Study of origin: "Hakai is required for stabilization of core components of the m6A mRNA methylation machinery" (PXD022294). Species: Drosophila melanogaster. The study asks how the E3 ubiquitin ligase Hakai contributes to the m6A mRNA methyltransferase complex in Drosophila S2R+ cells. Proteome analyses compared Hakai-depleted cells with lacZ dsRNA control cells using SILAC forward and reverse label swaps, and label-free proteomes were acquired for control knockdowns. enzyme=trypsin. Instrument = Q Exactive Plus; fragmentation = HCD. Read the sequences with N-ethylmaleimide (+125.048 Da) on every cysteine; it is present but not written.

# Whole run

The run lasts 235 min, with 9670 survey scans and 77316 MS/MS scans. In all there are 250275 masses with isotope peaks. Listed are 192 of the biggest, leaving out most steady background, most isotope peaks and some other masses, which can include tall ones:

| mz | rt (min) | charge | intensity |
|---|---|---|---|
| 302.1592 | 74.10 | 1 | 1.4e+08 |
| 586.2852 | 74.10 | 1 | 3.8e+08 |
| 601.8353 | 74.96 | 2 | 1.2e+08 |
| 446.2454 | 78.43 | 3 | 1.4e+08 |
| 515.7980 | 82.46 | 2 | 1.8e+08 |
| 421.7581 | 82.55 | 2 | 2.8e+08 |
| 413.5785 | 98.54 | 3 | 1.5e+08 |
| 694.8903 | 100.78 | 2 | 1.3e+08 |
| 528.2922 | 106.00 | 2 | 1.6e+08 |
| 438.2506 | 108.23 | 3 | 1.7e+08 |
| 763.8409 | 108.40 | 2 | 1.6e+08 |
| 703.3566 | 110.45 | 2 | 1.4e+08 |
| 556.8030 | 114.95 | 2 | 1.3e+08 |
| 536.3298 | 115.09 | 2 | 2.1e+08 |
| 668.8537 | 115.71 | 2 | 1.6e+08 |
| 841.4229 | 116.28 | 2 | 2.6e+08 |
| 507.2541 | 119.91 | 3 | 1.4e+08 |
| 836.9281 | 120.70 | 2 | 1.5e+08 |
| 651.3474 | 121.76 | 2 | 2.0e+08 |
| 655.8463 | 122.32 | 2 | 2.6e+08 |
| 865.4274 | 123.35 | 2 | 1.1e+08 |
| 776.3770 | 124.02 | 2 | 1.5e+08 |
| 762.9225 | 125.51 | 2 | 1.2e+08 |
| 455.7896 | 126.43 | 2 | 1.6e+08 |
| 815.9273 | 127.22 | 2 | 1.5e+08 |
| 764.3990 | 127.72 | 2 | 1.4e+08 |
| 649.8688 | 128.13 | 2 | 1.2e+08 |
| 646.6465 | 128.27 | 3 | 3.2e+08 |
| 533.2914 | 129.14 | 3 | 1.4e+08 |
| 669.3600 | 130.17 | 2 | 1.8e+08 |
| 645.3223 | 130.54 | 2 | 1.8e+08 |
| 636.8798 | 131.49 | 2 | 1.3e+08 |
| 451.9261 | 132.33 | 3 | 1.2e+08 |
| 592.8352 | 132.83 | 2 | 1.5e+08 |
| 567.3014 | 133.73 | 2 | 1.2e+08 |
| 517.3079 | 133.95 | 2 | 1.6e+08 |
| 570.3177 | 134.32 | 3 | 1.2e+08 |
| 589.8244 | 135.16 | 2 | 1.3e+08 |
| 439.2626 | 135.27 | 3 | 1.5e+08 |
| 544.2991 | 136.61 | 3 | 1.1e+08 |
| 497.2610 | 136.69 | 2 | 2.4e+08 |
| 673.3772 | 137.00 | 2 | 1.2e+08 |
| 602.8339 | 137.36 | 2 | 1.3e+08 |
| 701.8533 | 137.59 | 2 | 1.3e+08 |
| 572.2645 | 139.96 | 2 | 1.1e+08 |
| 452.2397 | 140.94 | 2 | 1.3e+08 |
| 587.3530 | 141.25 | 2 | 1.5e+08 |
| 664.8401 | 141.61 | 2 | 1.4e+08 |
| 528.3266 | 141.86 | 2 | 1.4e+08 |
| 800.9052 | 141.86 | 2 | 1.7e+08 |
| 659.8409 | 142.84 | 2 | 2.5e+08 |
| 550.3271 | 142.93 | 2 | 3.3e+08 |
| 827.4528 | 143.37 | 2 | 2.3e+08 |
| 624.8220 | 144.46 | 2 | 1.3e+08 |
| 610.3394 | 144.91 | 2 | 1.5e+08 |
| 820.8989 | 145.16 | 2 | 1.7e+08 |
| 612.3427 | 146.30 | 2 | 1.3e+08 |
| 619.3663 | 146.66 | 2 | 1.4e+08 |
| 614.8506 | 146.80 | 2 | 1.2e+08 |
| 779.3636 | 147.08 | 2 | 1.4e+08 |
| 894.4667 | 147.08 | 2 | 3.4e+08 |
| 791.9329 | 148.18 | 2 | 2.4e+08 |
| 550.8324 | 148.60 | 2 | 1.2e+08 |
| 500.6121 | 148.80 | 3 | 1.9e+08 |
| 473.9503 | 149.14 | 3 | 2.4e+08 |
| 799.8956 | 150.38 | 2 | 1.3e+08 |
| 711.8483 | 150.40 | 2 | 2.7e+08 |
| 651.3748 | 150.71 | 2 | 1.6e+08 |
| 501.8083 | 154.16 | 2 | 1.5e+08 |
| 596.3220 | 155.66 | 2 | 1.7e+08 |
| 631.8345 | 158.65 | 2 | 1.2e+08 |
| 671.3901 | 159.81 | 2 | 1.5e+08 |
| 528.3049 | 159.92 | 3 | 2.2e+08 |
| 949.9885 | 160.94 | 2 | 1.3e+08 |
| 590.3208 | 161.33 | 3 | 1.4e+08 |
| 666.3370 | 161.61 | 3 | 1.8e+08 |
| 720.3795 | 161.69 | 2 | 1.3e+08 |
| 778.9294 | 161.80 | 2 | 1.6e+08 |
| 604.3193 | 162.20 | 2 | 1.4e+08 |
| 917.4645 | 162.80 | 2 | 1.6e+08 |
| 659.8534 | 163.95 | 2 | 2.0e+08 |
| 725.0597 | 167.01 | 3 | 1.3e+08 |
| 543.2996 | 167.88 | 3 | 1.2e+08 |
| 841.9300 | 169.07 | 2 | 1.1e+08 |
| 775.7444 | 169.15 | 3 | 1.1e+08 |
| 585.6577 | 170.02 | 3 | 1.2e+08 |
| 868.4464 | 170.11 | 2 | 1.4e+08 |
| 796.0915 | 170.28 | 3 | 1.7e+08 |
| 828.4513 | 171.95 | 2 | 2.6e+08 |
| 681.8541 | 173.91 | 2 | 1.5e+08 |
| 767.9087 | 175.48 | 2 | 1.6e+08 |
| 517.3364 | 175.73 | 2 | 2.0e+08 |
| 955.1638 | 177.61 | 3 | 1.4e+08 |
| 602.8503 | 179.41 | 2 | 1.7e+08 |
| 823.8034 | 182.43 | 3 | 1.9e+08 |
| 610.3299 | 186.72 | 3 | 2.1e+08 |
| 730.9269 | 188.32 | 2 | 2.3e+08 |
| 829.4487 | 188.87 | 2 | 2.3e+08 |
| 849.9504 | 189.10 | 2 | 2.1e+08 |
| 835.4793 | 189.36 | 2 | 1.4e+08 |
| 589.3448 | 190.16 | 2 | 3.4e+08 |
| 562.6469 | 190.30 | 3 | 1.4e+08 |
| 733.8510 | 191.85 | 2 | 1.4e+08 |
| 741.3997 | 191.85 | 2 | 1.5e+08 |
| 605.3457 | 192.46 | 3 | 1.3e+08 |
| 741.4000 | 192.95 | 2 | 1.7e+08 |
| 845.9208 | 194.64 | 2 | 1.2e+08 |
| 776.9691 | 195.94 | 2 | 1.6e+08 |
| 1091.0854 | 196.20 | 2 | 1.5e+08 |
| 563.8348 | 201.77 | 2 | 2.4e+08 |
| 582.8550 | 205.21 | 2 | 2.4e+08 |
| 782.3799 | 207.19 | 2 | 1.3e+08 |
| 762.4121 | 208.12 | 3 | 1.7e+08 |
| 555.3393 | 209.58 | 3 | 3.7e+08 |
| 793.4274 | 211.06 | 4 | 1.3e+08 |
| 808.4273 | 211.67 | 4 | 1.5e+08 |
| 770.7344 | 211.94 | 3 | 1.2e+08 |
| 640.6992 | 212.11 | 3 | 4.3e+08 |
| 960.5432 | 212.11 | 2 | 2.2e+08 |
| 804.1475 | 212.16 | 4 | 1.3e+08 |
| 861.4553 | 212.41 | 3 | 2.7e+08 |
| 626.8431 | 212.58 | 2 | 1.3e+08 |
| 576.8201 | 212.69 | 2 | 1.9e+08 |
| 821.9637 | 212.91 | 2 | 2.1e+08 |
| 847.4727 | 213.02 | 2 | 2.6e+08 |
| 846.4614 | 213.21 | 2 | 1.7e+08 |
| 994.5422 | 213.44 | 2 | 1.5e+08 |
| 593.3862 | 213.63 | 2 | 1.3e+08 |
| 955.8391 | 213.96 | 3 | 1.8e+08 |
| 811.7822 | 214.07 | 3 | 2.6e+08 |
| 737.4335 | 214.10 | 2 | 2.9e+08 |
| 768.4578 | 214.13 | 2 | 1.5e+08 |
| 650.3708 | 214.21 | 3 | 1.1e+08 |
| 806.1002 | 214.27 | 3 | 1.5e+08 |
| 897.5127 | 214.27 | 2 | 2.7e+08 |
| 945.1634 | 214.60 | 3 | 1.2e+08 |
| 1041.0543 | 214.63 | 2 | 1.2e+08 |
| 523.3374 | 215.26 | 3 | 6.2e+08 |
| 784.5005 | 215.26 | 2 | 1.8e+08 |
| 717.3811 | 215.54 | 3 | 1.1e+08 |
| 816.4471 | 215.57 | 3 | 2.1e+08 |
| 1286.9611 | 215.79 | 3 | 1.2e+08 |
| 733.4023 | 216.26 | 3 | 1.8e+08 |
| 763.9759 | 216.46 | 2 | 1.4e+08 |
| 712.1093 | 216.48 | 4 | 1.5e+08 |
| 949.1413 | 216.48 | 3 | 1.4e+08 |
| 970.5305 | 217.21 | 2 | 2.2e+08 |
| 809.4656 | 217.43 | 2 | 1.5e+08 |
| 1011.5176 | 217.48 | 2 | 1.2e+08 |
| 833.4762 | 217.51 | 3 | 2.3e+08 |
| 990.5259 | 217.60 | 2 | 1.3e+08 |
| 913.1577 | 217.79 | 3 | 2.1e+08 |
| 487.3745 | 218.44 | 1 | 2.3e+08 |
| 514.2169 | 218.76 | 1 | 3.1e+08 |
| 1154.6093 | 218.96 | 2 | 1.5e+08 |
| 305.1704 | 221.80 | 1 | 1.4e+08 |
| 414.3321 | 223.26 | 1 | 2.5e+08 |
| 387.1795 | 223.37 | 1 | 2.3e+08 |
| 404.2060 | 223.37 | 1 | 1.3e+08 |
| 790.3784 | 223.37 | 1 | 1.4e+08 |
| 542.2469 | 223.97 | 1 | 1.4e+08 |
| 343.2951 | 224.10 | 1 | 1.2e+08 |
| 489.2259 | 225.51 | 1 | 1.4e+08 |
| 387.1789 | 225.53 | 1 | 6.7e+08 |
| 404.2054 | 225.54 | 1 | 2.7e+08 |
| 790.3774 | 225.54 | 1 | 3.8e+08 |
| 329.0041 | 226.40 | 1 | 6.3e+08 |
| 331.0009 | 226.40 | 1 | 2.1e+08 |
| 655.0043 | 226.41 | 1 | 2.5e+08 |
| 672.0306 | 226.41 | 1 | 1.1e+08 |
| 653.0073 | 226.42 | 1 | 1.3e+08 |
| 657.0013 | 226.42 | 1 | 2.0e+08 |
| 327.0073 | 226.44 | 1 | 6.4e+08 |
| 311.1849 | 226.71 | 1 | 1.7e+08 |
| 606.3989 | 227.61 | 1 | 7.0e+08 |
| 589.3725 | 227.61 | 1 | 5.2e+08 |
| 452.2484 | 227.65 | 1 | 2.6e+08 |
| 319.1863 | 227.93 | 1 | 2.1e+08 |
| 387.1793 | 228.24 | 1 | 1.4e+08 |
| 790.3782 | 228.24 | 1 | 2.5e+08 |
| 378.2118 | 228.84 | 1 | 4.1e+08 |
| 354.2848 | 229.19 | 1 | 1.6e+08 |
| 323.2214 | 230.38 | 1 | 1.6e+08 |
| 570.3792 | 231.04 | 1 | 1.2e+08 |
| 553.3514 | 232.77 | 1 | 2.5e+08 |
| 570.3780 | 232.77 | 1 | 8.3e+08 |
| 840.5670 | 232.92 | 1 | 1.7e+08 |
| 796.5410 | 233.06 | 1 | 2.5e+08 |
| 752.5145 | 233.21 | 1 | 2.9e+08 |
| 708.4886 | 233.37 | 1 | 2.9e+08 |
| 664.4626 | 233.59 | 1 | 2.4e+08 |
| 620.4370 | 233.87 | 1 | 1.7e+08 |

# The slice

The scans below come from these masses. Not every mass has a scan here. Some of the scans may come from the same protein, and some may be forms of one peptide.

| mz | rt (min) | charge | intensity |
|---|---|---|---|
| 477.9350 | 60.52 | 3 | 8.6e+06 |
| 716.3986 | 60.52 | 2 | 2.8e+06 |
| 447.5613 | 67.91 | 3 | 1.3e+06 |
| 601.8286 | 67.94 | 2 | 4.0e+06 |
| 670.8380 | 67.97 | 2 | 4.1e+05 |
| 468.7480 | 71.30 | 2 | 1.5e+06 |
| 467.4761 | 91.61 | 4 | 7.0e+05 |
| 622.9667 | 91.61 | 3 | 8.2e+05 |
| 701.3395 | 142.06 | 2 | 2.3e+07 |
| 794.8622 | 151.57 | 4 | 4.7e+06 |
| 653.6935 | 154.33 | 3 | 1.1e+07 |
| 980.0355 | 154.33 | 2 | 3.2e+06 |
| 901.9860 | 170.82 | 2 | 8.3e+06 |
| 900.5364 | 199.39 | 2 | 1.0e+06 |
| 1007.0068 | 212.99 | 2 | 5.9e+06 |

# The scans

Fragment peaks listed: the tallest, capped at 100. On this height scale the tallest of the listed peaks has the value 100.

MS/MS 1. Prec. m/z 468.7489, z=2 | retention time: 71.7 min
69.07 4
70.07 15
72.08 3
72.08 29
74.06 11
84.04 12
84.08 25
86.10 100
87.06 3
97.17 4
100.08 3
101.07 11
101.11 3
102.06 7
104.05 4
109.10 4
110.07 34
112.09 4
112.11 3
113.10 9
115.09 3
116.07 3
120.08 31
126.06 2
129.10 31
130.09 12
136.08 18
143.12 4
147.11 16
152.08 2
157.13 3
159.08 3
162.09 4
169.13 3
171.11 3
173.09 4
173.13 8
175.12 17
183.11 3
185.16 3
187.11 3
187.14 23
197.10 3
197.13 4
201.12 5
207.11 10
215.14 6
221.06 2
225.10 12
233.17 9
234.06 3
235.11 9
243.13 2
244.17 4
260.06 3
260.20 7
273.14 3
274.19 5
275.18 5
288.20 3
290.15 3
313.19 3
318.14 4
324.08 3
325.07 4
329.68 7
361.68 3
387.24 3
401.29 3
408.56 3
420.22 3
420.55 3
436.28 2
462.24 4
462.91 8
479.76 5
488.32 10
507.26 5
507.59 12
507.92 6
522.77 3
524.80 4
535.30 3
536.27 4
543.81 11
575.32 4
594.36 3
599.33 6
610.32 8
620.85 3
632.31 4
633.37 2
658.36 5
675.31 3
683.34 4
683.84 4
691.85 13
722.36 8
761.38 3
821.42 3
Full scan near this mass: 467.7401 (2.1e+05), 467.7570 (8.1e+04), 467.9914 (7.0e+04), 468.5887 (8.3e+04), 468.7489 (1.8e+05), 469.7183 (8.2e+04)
Marked peaks:
147.11,y1
244.17,y2
462.24,y4
575.32,y5
722.36,y6
361.68,y6²⁺
215.14,b2
129.10,y1-H2O
130.09,y1-NH3
658.36,y6-CH4SO
329.68,y6-CH4SO²⁺
197.13,b2-H2O
74.06,a1
187.14,a2
70.07,Imm-P
84.08,Imm-K-NH3
86.10,Imm-L/I
101.11,Imm-K
104.05,Imm-M
Likeliest peptide: TLM[Oxidation]IAM[Oxidation]PK [99%]
From: Cytoplasmic FMR1-interacting protein (Cyfip, Q9VF87)

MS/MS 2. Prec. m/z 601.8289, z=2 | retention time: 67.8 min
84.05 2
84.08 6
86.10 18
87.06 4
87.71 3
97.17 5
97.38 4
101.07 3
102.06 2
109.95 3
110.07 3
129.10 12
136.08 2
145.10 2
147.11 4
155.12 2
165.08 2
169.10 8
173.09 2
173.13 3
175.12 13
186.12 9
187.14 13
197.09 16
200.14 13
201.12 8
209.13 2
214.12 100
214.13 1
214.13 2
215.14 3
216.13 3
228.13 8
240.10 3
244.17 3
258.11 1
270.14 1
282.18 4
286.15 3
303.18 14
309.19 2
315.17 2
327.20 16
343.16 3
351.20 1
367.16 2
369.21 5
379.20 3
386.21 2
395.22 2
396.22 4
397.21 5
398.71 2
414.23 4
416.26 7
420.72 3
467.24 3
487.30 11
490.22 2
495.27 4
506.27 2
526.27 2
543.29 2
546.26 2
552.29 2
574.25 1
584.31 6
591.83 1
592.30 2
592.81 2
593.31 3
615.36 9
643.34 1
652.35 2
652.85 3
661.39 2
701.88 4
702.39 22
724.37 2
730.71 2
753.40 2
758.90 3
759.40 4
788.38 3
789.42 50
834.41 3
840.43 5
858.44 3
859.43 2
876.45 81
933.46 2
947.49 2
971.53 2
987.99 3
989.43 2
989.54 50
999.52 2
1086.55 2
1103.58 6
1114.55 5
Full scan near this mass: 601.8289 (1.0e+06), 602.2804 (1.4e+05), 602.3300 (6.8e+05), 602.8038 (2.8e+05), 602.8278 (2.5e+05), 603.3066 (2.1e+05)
Marked peaks:
175.12,y1
303.18,y2
416.26,y3
487.30,y4
615.36,y5
702.39,y6
789.42,y7
395.22,y7²⁺
876.45,y8
989.54,y9
495.27,y9²⁺
1103.58,y10
552.29,y10²⁺
214.12,b2
327.20,b3
414.23,b4
286.15,y2-NH3
386.21,y7-H2O²⁺
858.44,y8-H2O
859.43,y8-NH3
971.53,y9-H2O
1086.55,y10-NH3
543.29,y10-H2O²⁺
197.09,b2-NH3
309.19,b3-H2O
396.22,b4-H2O
397.21,b4-NH3
186.12,a2
593.31,prec-NH3²⁺
173.13,int. LS-CO
200.14,int. NL-CO
201.12,int. LS
228.13,int. NL
315.17,int. NLS
84.05,Imm-Q-NH3
86.10,Imm-L/I
87.06,Imm-N
101.07,Imm-Q
Likeliest peptide: VNLSSSQAIQR [99%]
From: Cytoplasmic FMR1-interacting protein (Cyfip, Q9VF87)

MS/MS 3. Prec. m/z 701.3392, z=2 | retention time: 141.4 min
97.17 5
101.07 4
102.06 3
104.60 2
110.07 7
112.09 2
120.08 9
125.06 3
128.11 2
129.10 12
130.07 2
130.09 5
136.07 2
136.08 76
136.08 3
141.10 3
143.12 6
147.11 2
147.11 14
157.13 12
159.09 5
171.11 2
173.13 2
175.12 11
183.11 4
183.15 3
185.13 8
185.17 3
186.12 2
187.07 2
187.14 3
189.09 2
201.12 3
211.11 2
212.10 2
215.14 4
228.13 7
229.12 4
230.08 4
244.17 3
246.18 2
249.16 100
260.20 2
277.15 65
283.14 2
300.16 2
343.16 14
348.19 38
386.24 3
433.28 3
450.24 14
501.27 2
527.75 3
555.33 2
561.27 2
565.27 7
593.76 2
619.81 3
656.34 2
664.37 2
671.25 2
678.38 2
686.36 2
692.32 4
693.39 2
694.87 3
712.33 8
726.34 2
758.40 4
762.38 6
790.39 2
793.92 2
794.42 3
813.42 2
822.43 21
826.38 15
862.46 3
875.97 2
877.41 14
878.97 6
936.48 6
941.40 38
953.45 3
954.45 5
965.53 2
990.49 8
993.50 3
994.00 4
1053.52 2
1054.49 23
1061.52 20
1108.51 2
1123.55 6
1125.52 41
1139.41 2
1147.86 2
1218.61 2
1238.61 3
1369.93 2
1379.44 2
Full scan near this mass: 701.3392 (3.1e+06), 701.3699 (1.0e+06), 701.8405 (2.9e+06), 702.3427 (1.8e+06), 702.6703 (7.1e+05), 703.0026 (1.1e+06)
Marked peaks:
147.11,y1
246.18,y2
450.24,y4
565.27,y5
712.33,y6
826.38,y7
941.40,y8
1054.49,y9
527.75,y9²⁺
1125.52,y10
1238.61,y11
619.81,y11²⁺
277.15,b2
348.19,b3
129.10,y1-H2O
130.09,y1-NH3
386.24,y4-CH4SO
501.27,y5-CH4SO
762.38,y7-CH4SO
877.41,y8-CH4SO
990.49,y9-CH4SO
1061.52,y10-CH4SO
1108.51,y10-NH3
249.16,a2
157.13,int. LA-CO
185.13,int. LA
201.12,int. LD-CO
229.12,int. LD
230.08,int. DN
300.16,int. ALD
343.16,int. LDN
120.08,Imm-F
136.08,Imm-Y
Likeliest peptide: YLALDNFDGM[Oxidation]VK [99%]
From: Cytoplasmic FMR1-interacting protein (Cyfip, Q9VF87)

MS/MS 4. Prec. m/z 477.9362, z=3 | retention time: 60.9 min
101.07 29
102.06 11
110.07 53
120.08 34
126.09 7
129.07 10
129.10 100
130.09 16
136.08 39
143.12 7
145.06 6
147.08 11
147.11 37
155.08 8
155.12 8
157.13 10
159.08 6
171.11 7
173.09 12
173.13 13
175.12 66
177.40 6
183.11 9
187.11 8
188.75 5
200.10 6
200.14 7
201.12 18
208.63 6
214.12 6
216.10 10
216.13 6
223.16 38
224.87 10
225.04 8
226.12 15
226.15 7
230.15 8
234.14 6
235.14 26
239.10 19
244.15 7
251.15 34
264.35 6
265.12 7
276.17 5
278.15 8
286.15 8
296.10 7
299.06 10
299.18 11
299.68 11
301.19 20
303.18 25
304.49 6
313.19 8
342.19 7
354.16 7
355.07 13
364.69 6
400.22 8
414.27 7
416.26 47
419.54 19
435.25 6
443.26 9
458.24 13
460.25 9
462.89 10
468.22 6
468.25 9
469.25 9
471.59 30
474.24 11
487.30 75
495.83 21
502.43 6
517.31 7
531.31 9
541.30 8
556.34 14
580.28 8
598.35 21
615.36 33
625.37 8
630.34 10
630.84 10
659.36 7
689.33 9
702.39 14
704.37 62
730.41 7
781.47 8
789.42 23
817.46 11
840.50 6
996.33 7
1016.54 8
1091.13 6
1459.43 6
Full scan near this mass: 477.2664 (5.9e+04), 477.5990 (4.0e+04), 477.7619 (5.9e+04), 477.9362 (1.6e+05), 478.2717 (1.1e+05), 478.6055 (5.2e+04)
Compared with scan 2, this peptide measures about 229.14 Da heavier. Recurring here: that scan's y1, y2, y3, y4, y5, y6 and y7. Shifted by that mass: scan 2's b2 to 443.26 (b4 here), b3 to 556.34 (b5 here).
Marked peaks:
175.12,y1
303.18,y2
416.26,y3
208.63,y3²⁺
487.30,y4
244.15,y4²⁺
615.36,y5
702.39,y6
789.42,y7
230.15,b2
443.26,b4
556.34,b5
730.41,b7
1016.54,b10
286.15,y2-NH3
625.37,b6-H2O
313.19,b6-H2O²⁺
400.22,b8-H2O²⁺
101.07,Imm-Q
Likeliest peptide: TKVNLSSSQAIQR [99%]
From: Cytoplasmic FMR1-interacting protein (Cyfip, Q9VF87)

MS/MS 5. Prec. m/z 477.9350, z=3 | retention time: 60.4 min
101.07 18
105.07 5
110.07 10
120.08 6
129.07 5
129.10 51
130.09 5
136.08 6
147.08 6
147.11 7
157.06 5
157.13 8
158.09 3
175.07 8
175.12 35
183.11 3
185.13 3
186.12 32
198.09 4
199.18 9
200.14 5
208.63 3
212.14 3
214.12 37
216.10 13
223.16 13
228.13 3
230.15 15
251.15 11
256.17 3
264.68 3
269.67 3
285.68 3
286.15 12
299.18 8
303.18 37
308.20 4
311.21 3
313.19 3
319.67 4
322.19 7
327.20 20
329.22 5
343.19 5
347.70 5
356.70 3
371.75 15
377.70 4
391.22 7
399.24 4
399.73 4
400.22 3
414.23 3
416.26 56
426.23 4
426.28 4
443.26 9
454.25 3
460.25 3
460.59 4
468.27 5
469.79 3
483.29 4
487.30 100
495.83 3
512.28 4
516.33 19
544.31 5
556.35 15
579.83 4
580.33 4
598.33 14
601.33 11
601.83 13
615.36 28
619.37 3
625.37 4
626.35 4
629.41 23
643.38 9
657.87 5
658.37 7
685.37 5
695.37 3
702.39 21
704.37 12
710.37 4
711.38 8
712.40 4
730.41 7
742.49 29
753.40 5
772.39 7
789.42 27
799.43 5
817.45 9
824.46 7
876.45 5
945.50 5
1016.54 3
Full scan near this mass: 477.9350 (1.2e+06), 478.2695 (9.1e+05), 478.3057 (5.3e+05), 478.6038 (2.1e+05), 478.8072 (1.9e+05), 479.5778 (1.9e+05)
Same precursor as scan 4. The peaks in common include scan 4's y1, y2, y3, y3²⁺, y4, y5, y6 and y7.
Marked peaks:
175.12,y1
303.18,y2
416.26,y3
208.63,y3²⁺
487.30,y4
615.36,y5
702.39,y6
789.42,y7
876.45,y8
601.83,y11²⁺
230.15,b2
329.22,b3
443.26,b4
556.35,b5
643.38,b6
322.19,b6²⁺
730.41,b7
817.45,b8
945.50,b9
1016.54,b10
158.09,y1-NH3
286.15,y2-NH3
399.24,y3-NH3
598.33,y5-NH3
685.37,y6-NH3
343.19,y6-NH3²⁺
772.39,y7-NH3
212.14,b2-H2O
311.21,b3-H2O
426.23,b4-NH3
269.67,b5-H2O²⁺
625.37,b6-H2O
626.35,b6-NH3
313.19,b6-H2O²⁺
712.40,b7-H2O
356.70,b7-H2O²⁺
799.43,b8-H2O
400.22,b8-H2O²⁺
147.08,int. SS-CO
157.06,int. SS-H2O
157.13,int. AI-CO
175.07,int. SS
185.13,int. AI
186.12,int. VN-CO
198.09,int. SQ-H2O
200.14,int. NL-CO
214.12,int. VN
216.10,int. SQ
228.13,int. NL
327.20,int. VNL
414.23,int. VNLS
101.07,Imm-Q
Likeliest peptide: TKVNLSSSQAIQR [95%]
From: Cytoplasmic FMR1-interacting protein (Cyfip, Q9VF87)

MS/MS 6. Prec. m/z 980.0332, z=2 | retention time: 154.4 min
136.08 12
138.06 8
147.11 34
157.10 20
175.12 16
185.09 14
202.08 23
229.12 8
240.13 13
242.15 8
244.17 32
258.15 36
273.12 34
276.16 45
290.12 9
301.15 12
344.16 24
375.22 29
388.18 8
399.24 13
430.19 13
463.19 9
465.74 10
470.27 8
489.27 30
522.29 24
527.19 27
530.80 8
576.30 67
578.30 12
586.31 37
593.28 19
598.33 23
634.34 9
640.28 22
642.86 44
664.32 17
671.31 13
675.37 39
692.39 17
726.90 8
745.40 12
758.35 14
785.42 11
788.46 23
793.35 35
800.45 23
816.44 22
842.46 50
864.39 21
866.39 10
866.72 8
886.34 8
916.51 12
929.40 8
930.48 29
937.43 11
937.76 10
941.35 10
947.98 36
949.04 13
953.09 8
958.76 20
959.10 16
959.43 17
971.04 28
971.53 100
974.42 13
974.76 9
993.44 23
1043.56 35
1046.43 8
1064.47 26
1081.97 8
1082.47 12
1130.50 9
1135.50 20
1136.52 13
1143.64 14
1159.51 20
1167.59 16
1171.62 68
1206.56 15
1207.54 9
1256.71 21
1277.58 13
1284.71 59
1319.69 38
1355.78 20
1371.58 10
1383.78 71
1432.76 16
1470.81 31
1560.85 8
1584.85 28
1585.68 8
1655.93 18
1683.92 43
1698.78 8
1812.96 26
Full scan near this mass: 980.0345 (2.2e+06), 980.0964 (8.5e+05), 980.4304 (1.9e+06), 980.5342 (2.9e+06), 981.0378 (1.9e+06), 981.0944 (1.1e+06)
Marked peaks:
147.11,y1
276.16,y2
375.22,y3
489.27,y4
576.30,y5
675.37,y6
788.46,y7
916.51,y8
1143.64,y10
1560.85,y14
399.24,b3
470.27,b4
598.33,b5
745.40,b6
816.44,b7
930.48,b8
465.74,b8²⁺
1043.56,b9
522.29,b9²⁺
1171.62,b10
586.31,b10²⁺
1284.71,b11
642.86,b11²⁺
1383.78,b12
692.39,b12²⁺
1470.81,b13
1584.85,b14
1683.92,b15
842.46,b15²⁺
1812.96,b16
258.15,y2-H2O
634.34,b11-NH3²⁺
726.90,b13-H2O²⁺
1256.71,a11
1355.78,a12
1655.93,a15
971.04,prec-H2O²⁺
971.53,prec-NH3²⁺
202.08,int. SN
229.12,int. VE
242.15,int. LQ
301.15,int. VSN
430.19,int. SNVE
Likeliest peptide: RLEAQFANLQIVSNVEK [99%]
From: Cytoplasmic FMR1-interacting protein (Cyfip, Q9VF87)

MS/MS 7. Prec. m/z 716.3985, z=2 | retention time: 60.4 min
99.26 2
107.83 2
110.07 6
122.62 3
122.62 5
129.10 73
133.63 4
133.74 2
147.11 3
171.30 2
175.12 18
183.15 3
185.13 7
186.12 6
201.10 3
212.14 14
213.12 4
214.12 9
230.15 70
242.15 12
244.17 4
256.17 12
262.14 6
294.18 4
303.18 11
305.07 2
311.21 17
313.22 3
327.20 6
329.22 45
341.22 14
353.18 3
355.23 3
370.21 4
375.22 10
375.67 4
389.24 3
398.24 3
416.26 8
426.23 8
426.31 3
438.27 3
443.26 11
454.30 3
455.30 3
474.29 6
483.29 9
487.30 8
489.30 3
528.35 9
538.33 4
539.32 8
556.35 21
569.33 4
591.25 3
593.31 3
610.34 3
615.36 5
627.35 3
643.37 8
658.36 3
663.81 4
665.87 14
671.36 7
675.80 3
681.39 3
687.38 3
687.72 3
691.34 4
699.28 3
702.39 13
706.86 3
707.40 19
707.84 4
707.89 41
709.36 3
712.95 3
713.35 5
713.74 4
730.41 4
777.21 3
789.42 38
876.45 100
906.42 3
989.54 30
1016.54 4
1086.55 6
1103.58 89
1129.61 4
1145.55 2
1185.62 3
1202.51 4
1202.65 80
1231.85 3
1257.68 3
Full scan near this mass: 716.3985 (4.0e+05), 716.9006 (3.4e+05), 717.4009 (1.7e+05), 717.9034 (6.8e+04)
Same neutral mass as scan 5, in a different charge state and at about the same time. Recurring here: that scan's y1, y2, y3, y4, y5, y6, y7 and y8.
Marked peaks:
175.12,y1
303.18,y2
416.26,y3
487.30,y4
615.36,y5
702.39,y6
789.42,y7
876.45,y8
989.54,y9
1103.58,y10
1202.65,y11
665.87,y12²⁺
230.15,b2
329.22,b3
443.26,b4
556.35,b5
643.37,b6
730.41,b7
1016.54,b10
1257.68,b12
1086.55,y10-NH3
1185.62,y11-NH3
593.31,y11-NH3²⁺
212.14,b2-H2O
213.12,b2-NH3
311.21,b3-H2O
426.23,b4-NH3
538.33,b5-H2O
539.32,b5-NH3
528.35,a5
707.40,prec-H2O²⁺
707.89,prec-NH3²⁺
185.13,int. AI
186.12,int. VN-CO
214.12,int. VN
242.15,int. IQ
327.20,int. VNL
455.30,int. KVNL
Likeliest peptide: TKVNLSSSQAIQR [99%]
From: Cytoplasmic FMR1-interacting protein (Cyfip, Q9VF87)

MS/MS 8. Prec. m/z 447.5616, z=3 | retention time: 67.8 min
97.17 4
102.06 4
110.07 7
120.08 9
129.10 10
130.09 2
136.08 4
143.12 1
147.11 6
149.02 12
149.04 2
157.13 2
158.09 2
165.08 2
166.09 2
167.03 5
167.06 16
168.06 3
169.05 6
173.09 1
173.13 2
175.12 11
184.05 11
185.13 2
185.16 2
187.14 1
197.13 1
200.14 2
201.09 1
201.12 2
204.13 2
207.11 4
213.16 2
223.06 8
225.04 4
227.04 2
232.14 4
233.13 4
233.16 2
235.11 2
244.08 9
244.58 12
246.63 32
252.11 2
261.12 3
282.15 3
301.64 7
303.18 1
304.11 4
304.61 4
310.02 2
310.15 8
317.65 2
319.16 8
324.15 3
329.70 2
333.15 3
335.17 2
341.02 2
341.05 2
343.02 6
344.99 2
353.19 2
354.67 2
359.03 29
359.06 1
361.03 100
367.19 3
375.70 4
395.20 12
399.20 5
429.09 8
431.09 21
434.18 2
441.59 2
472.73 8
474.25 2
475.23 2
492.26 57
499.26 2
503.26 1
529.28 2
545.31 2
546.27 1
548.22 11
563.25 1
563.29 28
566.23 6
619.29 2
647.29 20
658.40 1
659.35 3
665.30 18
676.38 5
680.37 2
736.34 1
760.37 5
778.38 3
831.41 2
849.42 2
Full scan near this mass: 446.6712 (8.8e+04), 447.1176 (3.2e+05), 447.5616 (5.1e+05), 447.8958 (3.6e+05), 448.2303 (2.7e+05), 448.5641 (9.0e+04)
Marked peaks:
175.12,y1
232.14,y2
395.20,y3
492.26,y4
246.63,y4²⁺
563.29,y5
282.15,y5²⁺
676.38,y6
201.09,b2
566.23,b5
665.30,b6
333.15,b6²⁺
778.38,b7
849.42,b8
158.09,y1-NH3
474.25,y4-H2O
475.23,y4-NH3
546.27,y5-NH3
659.35,y6-NH3
434.18,b4-H2O
548.22,b5-H2O
647.29,b6-H2O
324.15,b6-H2O²⁺
760.37,b7-H2O
831.41,b8-H2O
102.06,a1
173.09,a2
110.07,Imm-H
136.08,Imm-Y
Likeliest peptide: EANHNVLAPYGR [99%]
From: Cytoplasmic FMR1-interacting protein (Cyfip, Q9VF87)

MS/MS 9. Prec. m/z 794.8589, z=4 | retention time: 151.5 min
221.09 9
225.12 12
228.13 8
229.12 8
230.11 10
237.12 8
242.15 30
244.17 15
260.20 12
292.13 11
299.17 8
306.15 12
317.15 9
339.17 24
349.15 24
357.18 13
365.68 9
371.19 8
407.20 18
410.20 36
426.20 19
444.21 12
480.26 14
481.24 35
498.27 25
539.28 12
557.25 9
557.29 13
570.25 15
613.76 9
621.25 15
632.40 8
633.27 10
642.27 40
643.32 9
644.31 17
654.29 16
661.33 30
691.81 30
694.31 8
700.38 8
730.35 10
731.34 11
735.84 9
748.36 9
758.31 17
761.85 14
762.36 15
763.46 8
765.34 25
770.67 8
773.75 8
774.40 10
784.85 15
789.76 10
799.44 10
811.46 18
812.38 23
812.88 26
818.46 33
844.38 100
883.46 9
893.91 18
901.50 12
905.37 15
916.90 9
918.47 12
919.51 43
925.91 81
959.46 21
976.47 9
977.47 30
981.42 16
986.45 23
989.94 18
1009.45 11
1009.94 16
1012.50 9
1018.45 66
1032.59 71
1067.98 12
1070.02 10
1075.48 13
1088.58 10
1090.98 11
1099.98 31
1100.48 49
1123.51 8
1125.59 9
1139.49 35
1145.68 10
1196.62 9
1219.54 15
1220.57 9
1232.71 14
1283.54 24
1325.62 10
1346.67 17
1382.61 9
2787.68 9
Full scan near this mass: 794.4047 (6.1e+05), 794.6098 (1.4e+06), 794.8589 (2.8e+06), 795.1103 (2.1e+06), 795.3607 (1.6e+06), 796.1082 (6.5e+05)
Marked peaks:
621.25,y4
758.31,y5
905.37,y6
1139.49,y8
570.25,y8²⁺
613.76,y9²⁺
1283.54,y10
642.27,y10²⁺
1382.61,y11
691.81,y11²⁺
765.34,y12²⁺
844.38,y14²⁺
925.91,y15²⁺
989.94,y16²⁺
1018.45,y17²⁺
1099.98,y18²⁺
242.15,b2
498.27,b5
661.33,b6
748.36,b7
977.47,b9
1325.62,b12
557.25,y4-CH4SO
694.31,y5-CH4SO
1075.48,y8-CH4SO
1219.54,y10-CH4SO
633.27,y10-H2O²⁺
784.85,y13-H2O²⁺
812.38,y14-CH4SO²⁺
893.91,y15-CH4SO²⁺
916.90,y15-H2O²⁺
981.42,y16-NH3²⁺
986.45,y17-CH4SO²⁺
1009.45,y17-H2O²⁺
1009.94,y17-NH3²⁺
1067.98,y18-CH4SO²⁺
1090.98,y18-H2O²⁺
225.12,b2-NH3
339.17,b3-NH3
410.20,b4-NH3
480.26,b5-H2O
481.24,b5-NH3
643.32,b6-H2O
644.31,b6-NH3
730.35,b7-H2O
731.34,b7-NH3
959.46,b9-H2O
1123.51,b10-NH3
221.09,int. YG
228.13,int. LN
230.11,int. TQ
292.13,int. QY
299.17,int. LNA
306.15,int. AAY
317.15,int. STQ
349.15,int. QYG
812.88,y14-CH4SO²⁺ M+1
1100.48,y18²⁺ M+1
Likeliest peptide: QLNAAYSTQYGQYTGFVGSPHFHAM[Oxidation]CR via the M+1 peak [99%]
From: Cytoplasmic FMR1-interacting protein (Cyfip, Q9VF87)

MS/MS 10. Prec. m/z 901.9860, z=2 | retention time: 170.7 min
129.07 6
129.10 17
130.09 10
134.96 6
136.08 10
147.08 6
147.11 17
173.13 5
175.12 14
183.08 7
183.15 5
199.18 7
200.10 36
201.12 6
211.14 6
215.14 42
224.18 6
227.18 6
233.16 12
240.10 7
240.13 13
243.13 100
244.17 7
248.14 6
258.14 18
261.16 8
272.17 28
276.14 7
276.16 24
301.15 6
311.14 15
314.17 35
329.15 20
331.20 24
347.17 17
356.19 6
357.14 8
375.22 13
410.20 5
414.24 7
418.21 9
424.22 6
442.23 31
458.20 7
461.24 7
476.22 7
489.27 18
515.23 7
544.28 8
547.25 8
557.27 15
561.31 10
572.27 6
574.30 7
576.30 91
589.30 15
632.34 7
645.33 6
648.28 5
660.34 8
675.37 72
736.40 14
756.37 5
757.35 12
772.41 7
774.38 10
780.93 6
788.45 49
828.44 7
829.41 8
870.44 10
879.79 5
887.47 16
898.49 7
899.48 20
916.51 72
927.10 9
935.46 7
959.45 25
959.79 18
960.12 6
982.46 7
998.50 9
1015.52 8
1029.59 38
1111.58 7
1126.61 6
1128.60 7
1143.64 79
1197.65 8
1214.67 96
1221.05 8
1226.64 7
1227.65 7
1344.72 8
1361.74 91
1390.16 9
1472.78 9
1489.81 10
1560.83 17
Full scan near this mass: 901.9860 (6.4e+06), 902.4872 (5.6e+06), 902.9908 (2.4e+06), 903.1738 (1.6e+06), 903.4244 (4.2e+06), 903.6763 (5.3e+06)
Against scan 6, the neutral mass is about 156.09 Da lighter. Recurring here: that scan's y3, y4, y5, y6, y7, y8, y10 and y14. Moved by the same mass: scan 6's b3 to 243.13 (b2 here), b4 to 314.17 (b3 here), b5 to 442.23 (b4 here), b6 to 589.30 (b5 here), b7 to 660.34 (b6 here).
Marked peaks:
147.11,y1
276.16,y2
375.22,y3
489.27,y4
576.30,y5
675.37,y6
788.45,y7
916.51,y8
1029.59,y9
1143.64,y10
1214.67,y11
1361.74,y12
1489.81,y13
1560.83,y14
780.93,y14²⁺
243.13,b2
314.17,b3
442.23,b4
589.30,b5
660.34,b6
774.38,b7
887.47,b8
1015.52,b9
1128.60,b10
129.10,y1-H2O
130.09,y1-NH3
258.14,y2-H2O
898.49,y8-H2O
899.48,y8-NH3
1126.61,y10-NH3
1197.65,y11-NH3
1344.72,y12-NH3
1472.78,y13-NH3
736.40,y13-H2O²⁺
772.41,y14-NH3²⁺
424.22,b4-H2O
572.27,b5-NH3
756.37,b7-H2O
757.35,b7-NH3
870.44,b8-NH3
998.50,b9-NH3
1111.58,b10-NH3
215.14,a2
414.24,a4
561.31,a5
632.34,a6
200.10,int. AQ
248.14,int. QF-CO
276.14,int. QF
301.15,int. VSN
311.14,int. EAQ-H2O
329.15,int. EAQ
347.17,int. AQF
356.19,int. NLQ
418.21,int. AQFA
476.22,int. EAQF
Likeliest peptide: LEAQFANLQIVSNVEK [99%]
From: Cytoplasmic FMR1-interacting protein (Cyfip, Q9VF87)

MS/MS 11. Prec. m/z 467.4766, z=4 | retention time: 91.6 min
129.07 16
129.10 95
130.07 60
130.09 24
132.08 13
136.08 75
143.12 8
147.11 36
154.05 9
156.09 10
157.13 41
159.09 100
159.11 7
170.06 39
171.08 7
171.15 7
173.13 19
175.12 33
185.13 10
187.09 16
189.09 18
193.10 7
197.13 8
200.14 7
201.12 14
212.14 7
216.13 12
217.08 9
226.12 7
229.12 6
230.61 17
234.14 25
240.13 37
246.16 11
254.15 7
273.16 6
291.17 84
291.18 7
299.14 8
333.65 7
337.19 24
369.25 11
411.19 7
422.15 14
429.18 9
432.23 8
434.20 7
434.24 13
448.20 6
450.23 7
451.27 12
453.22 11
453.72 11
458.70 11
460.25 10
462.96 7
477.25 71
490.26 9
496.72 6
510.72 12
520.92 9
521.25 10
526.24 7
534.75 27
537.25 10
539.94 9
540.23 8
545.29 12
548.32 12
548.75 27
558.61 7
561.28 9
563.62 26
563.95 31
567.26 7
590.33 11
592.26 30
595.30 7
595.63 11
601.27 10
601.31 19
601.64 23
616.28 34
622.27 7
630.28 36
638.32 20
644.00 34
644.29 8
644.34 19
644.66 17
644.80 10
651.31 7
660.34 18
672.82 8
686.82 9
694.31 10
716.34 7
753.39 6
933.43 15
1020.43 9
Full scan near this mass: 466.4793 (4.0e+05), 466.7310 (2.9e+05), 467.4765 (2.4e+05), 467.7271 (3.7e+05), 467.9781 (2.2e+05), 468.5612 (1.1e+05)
Marked peaks:
147.11,y1
234.14,y2
291.17,y3
477.25,y4
590.33,y5
753.39,y6
644.29,y10²⁺
537.25,y13³⁺
129.10,y1-H2O
130.09,y1-NH3
216.13,y2-H2O
273.16,y3-H2O
230.61,y4-NH3²⁺
240.13,b2-H2O
337.19,b3-H2O
434.24,b4-H2O
933.43,b8-H2O
548.75,b9-H2O²⁺
630.28,b10-H2O²⁺
686.82,b11-H2O²⁺
451.27,int. KPPQ
136.08,Imm-Y
159.09,Imm-W
Likeliest peptide: EKPPQM[Oxidation]SHYYLWGSK [99%]
From: Cytoplasmic FMR1-interacting protein (Cyfip, Q9VF87)

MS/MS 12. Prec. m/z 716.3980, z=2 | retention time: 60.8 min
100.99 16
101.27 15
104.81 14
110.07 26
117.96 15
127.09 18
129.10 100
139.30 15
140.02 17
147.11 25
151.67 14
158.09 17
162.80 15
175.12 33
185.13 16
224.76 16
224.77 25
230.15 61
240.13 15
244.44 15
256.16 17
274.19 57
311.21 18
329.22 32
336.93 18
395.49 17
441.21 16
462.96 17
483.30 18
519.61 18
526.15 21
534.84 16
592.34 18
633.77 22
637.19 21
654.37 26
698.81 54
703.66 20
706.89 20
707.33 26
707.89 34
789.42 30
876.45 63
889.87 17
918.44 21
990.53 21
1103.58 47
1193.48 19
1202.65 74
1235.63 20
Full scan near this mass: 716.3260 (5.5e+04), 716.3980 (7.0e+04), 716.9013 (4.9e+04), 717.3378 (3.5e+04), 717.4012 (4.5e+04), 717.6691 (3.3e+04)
Same precursor as scan 7 and at about the same time. Shared peaks include that scan's b2, b3, y1, y7, y8, y10 and y11.
Marked peaks:
175.12,y1
789.42,y7
876.45,y8
1103.58,y10
1202.65,y11
230.15,b2
329.22,b3
158.09,y1-NH3
311.21,b3-H2O
707.89,prec-NH3²⁺
Likeliest peptide: TKVNLSSSQAIQR [90%]
From: Cytoplasmic FMR1-interacting protein (Cyfip, Q9VF87)

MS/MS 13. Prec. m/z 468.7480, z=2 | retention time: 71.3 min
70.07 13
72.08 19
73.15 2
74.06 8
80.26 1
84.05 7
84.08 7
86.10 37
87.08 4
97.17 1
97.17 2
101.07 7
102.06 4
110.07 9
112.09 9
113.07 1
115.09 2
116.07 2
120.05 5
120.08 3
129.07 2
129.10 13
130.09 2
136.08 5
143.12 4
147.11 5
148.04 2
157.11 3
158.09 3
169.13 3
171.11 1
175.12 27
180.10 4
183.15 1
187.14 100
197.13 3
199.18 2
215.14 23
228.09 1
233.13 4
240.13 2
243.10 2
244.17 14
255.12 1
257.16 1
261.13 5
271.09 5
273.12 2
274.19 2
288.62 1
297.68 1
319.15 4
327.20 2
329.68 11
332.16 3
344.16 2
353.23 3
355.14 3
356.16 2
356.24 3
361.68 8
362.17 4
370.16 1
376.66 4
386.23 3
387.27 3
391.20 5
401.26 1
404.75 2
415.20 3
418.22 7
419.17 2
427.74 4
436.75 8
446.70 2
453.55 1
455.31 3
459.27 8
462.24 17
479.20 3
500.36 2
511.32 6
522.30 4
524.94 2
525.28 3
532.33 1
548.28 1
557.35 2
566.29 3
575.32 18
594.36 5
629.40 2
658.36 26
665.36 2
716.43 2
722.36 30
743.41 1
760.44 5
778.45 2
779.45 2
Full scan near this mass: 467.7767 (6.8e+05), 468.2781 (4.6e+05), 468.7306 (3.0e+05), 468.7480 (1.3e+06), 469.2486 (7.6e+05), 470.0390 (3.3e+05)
The same precursor as scan 1 and at about the same time. Shared peaks include that scan's b2, y1, y2, y4, y5, y6 and y6²⁺.
Marked peaks:
147.11,y1
244.17,y2
391.20,y3
462.24,y4
575.32,y5
722.36,y6
361.68,y6²⁺
418.22,y7²⁺
215.14,b2
362.17,b3
129.10,y1-H2O
130.09,y1-NH3
327.20,y3-CH4SO
511.32,y5-CH4SO
658.36,y6-CH4SO
329.68,y6-CH4SO²⁺
386.23,y7-CH4SO²⁺
197.13,b2-H2O
344.16,b3-H2O
74.06,a1
187.14,a2
436.75,prec-CH4SO²⁺
233.13,int. LM[Oxidation]-CO
261.13,int. LM[Oxidation]
332.16,int. M[Oxidation]IA
479.20,int. M[Oxidation]IAM[Oxidation]
70.07,Imm-P
84.08,Imm-K-NH3
86.10,Imm-L/I
Likeliest peptide: TLM[Oxidation]IAM[Oxidation]PK [99%]
From: Cytoplasmic FMR1-interacting protein (Cyfip, Q9VF87)

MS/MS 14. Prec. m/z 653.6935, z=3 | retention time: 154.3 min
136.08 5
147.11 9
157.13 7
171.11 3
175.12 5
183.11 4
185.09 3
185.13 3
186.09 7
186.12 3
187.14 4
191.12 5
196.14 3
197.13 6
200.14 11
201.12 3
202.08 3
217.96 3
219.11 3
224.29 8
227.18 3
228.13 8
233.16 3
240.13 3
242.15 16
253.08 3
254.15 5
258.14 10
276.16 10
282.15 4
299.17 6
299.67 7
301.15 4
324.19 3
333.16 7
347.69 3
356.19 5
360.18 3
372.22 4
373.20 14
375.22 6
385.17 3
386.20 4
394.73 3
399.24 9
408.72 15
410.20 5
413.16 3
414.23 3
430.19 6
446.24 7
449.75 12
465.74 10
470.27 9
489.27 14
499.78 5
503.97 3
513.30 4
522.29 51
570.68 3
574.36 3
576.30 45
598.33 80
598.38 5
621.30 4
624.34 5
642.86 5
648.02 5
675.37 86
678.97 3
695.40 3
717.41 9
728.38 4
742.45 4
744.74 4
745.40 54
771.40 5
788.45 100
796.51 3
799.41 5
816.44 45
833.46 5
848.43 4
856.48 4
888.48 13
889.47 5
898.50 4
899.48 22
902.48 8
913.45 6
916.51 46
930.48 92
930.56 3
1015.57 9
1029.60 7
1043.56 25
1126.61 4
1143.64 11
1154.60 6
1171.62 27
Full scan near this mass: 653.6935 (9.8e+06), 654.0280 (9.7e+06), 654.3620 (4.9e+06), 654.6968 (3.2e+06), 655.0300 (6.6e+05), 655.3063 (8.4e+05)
Same neutral mass as scan 6, in a different charge state and at about the same time. Shared peaks include that scan's y2, y3, y4, y5, y6, y7, y8 and y10.
Marked peaks:
147.11,y1
276.16,y2
375.22,y3
489.27,y4
576.30,y5
675.37,y6
788.45,y7
394.73,y7²⁺
916.51,y8
1029.60,y9
1143.64,y10
399.24,b3
470.27,b4
598.33,b5
299.67,b5²⁺
745.40,b6
373.20,b6²⁺
816.44,b7
408.72,b7²⁺
930.48,b8
465.74,b8²⁺
1043.56,b9
522.29,b9²⁺
1171.62,b10
642.86,b11²⁺
258.14,y2-H2O
898.50,y8-H2O
899.48,y8-NH3
449.75,y8-H2O²⁺
1126.61,y10-NH3
191.12,b3-H2O²⁺
728.38,b6-NH3
799.41,b7-NH3
913.45,b8-NH3
1154.60,b10-NH3
833.46,b15-H2O²⁺
717.41,a6
902.48,a8
1015.57,a9
648.02,prec-NH3³⁺
186.09,int. AN
200.14,int. NL-CO
202.08,int. SN
219.11,int. FA
228.13,int. NL
242.15,int. LQ
299.17,int. ANL
301.15,int. VSN
333.16,int. FAN
356.19,int. NLQ
414.23,int. IVSN
430.19,int. SNVE
446.24,int. FANL
Likeliest peptide: RLEAQFANLQIVSNVEK [99%]
From: Cytoplasmic FMR1-interacting protein (Cyfip, Q9VF87)

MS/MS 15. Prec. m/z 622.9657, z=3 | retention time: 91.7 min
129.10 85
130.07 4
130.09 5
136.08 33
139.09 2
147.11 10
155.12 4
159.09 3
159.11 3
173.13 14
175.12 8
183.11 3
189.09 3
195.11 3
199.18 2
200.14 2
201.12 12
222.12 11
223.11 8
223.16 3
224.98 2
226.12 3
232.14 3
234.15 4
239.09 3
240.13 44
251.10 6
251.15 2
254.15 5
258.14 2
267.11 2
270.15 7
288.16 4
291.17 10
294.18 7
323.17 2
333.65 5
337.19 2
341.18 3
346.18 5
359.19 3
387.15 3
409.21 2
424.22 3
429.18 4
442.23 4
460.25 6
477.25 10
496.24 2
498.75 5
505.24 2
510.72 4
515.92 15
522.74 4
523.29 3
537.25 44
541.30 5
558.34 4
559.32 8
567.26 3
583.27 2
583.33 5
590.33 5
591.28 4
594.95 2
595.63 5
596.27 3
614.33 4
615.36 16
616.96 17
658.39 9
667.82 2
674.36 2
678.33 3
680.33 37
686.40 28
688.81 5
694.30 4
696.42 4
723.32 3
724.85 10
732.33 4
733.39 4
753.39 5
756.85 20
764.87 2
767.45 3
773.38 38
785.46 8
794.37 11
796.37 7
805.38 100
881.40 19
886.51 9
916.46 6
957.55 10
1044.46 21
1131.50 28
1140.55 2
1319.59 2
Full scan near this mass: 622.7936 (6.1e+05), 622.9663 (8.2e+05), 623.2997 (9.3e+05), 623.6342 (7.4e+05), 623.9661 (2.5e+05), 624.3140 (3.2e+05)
The same neutral mass as scan 11, at another charge and at about the same time. The peaks in common include scan 11's y1, y2, y3, y4, y5, y6 and y13³⁺.
Marked peaks:
147.11,y1
234.15,y2
291.17,y3
477.25,y4
590.33,y5
753.39,y6
916.46,y7
1140.55,y9
756.85,y12²⁺
805.38,y13²⁺
537.25,y13³⁺
258.14,b2
129.10,y1-H2O
130.09,y1-NH3
724.85,y12-CH4SO²⁺
773.38,y13-CH4SO²⁺
240.13,b2-H2O
337.19,b3-H2O
796.37,b7-H2O
616.96,prec-H2O³⁺
323.17,int. PPQ
694.30,int. PPQM[Oxidation]SH
136.08,Imm-Y
159.09,Imm-W
Likeliest peptide: EKPPQM[Oxidation]SHYYLWGSK [99%]
From: Cytoplasmic FMR1-interacting protein (Cyfip, Q9VF87)

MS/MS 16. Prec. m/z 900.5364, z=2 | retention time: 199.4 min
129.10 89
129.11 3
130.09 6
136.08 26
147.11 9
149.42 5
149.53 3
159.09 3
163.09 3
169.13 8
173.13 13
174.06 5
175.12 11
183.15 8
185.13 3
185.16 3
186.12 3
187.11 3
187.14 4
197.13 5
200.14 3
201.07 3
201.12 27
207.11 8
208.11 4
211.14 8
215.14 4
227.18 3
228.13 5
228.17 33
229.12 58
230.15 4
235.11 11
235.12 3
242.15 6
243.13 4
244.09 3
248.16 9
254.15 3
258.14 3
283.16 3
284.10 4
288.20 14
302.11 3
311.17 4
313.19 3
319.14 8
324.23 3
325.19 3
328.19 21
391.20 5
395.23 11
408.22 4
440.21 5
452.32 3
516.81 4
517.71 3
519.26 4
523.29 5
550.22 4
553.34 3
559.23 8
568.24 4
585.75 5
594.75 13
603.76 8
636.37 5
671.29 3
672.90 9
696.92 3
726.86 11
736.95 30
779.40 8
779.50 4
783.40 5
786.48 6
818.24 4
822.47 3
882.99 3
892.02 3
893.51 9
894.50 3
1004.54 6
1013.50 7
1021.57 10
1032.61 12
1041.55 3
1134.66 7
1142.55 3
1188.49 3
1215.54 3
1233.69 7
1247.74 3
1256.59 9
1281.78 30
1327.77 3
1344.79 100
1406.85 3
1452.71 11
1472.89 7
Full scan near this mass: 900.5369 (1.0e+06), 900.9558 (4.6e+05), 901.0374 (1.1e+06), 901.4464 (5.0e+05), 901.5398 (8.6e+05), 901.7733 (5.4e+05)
Marked peaks:
147.11,y1
248.16,y2
395.23,y3
523.29,y4
636.37,y5
893.51,y8
1021.57,y9
1134.66,y10
1247.74,y11
1344.79,y12
672.90,y12²⁺
1472.89,y13
736.95,y13²⁺
786.48,y14²⁺
229.12,b2
328.19,b3
553.34,b5
779.50,b7
129.10,y1-H2O
130.09,y1-NH3
230.15,y2-H2O
1004.54,y9-NH3
1327.77,y12-NH3
201.12,a2
892.02,prec-NH3²⁺
258.14,int. GSL
324.23,int. PLI
452.32,int. KPLI
Likeliest peptide: DIVKPLIQGSLLQFTK [99%]
From: Cytoplasmic FMR1-interacting protein (Cyfip, Q9VF87)

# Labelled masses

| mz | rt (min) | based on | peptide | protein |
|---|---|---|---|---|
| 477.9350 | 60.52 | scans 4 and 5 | TKVNLSSSQAIQR | Cyfip |
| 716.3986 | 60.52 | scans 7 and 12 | TKVNLSSSQAIQR | Cyfip |
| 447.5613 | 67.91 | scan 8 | EANHNVLAPYGR | Cyfip |
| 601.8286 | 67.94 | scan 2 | VNLSSSQAIQR | Cyfip |
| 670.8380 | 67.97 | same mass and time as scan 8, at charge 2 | EANHNVLAPYGR | Cyfip |
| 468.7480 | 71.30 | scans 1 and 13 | TLM[Oxidation]IAM[Oxidation]PK | Cyfip |
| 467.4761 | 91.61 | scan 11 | EKPPQM[Oxidation]SHYYLWGSK | Cyfip |
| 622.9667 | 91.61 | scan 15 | EKPPQM[Oxidation]SHYYLWGSK | Cyfip |
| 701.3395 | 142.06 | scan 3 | YLALDNFDGM[Oxidation]VK | Cyfip |
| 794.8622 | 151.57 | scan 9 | QLNAAYSTQYGQYTGFVGSPHFHAM[Oxidation]CR via the M+1 peak | Cyfip |
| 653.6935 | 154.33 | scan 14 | RLEAQFANLQIVSNVEK | Cyfip |
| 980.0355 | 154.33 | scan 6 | RLEAQFANLQIVSNVEK | Cyfip |
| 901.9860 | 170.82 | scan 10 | LEAQFANLQIVSNVEK | Cyfip |
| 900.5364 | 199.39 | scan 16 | DIVKPLIQGSLLQFTK | Cyfip |
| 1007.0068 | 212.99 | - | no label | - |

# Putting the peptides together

- Scans 1, 2, 3, 4, 5, 6, 7, 8, 9, 10, 11, 12, 13, 14, 15 and 16: 10 peptides of Cytoplasmic FMR1-interacting protein (Cyfip, Q9VF87). These scans cover residues 834-857, 886-940, 957-980 and 1071-1087 of its 1291 residues.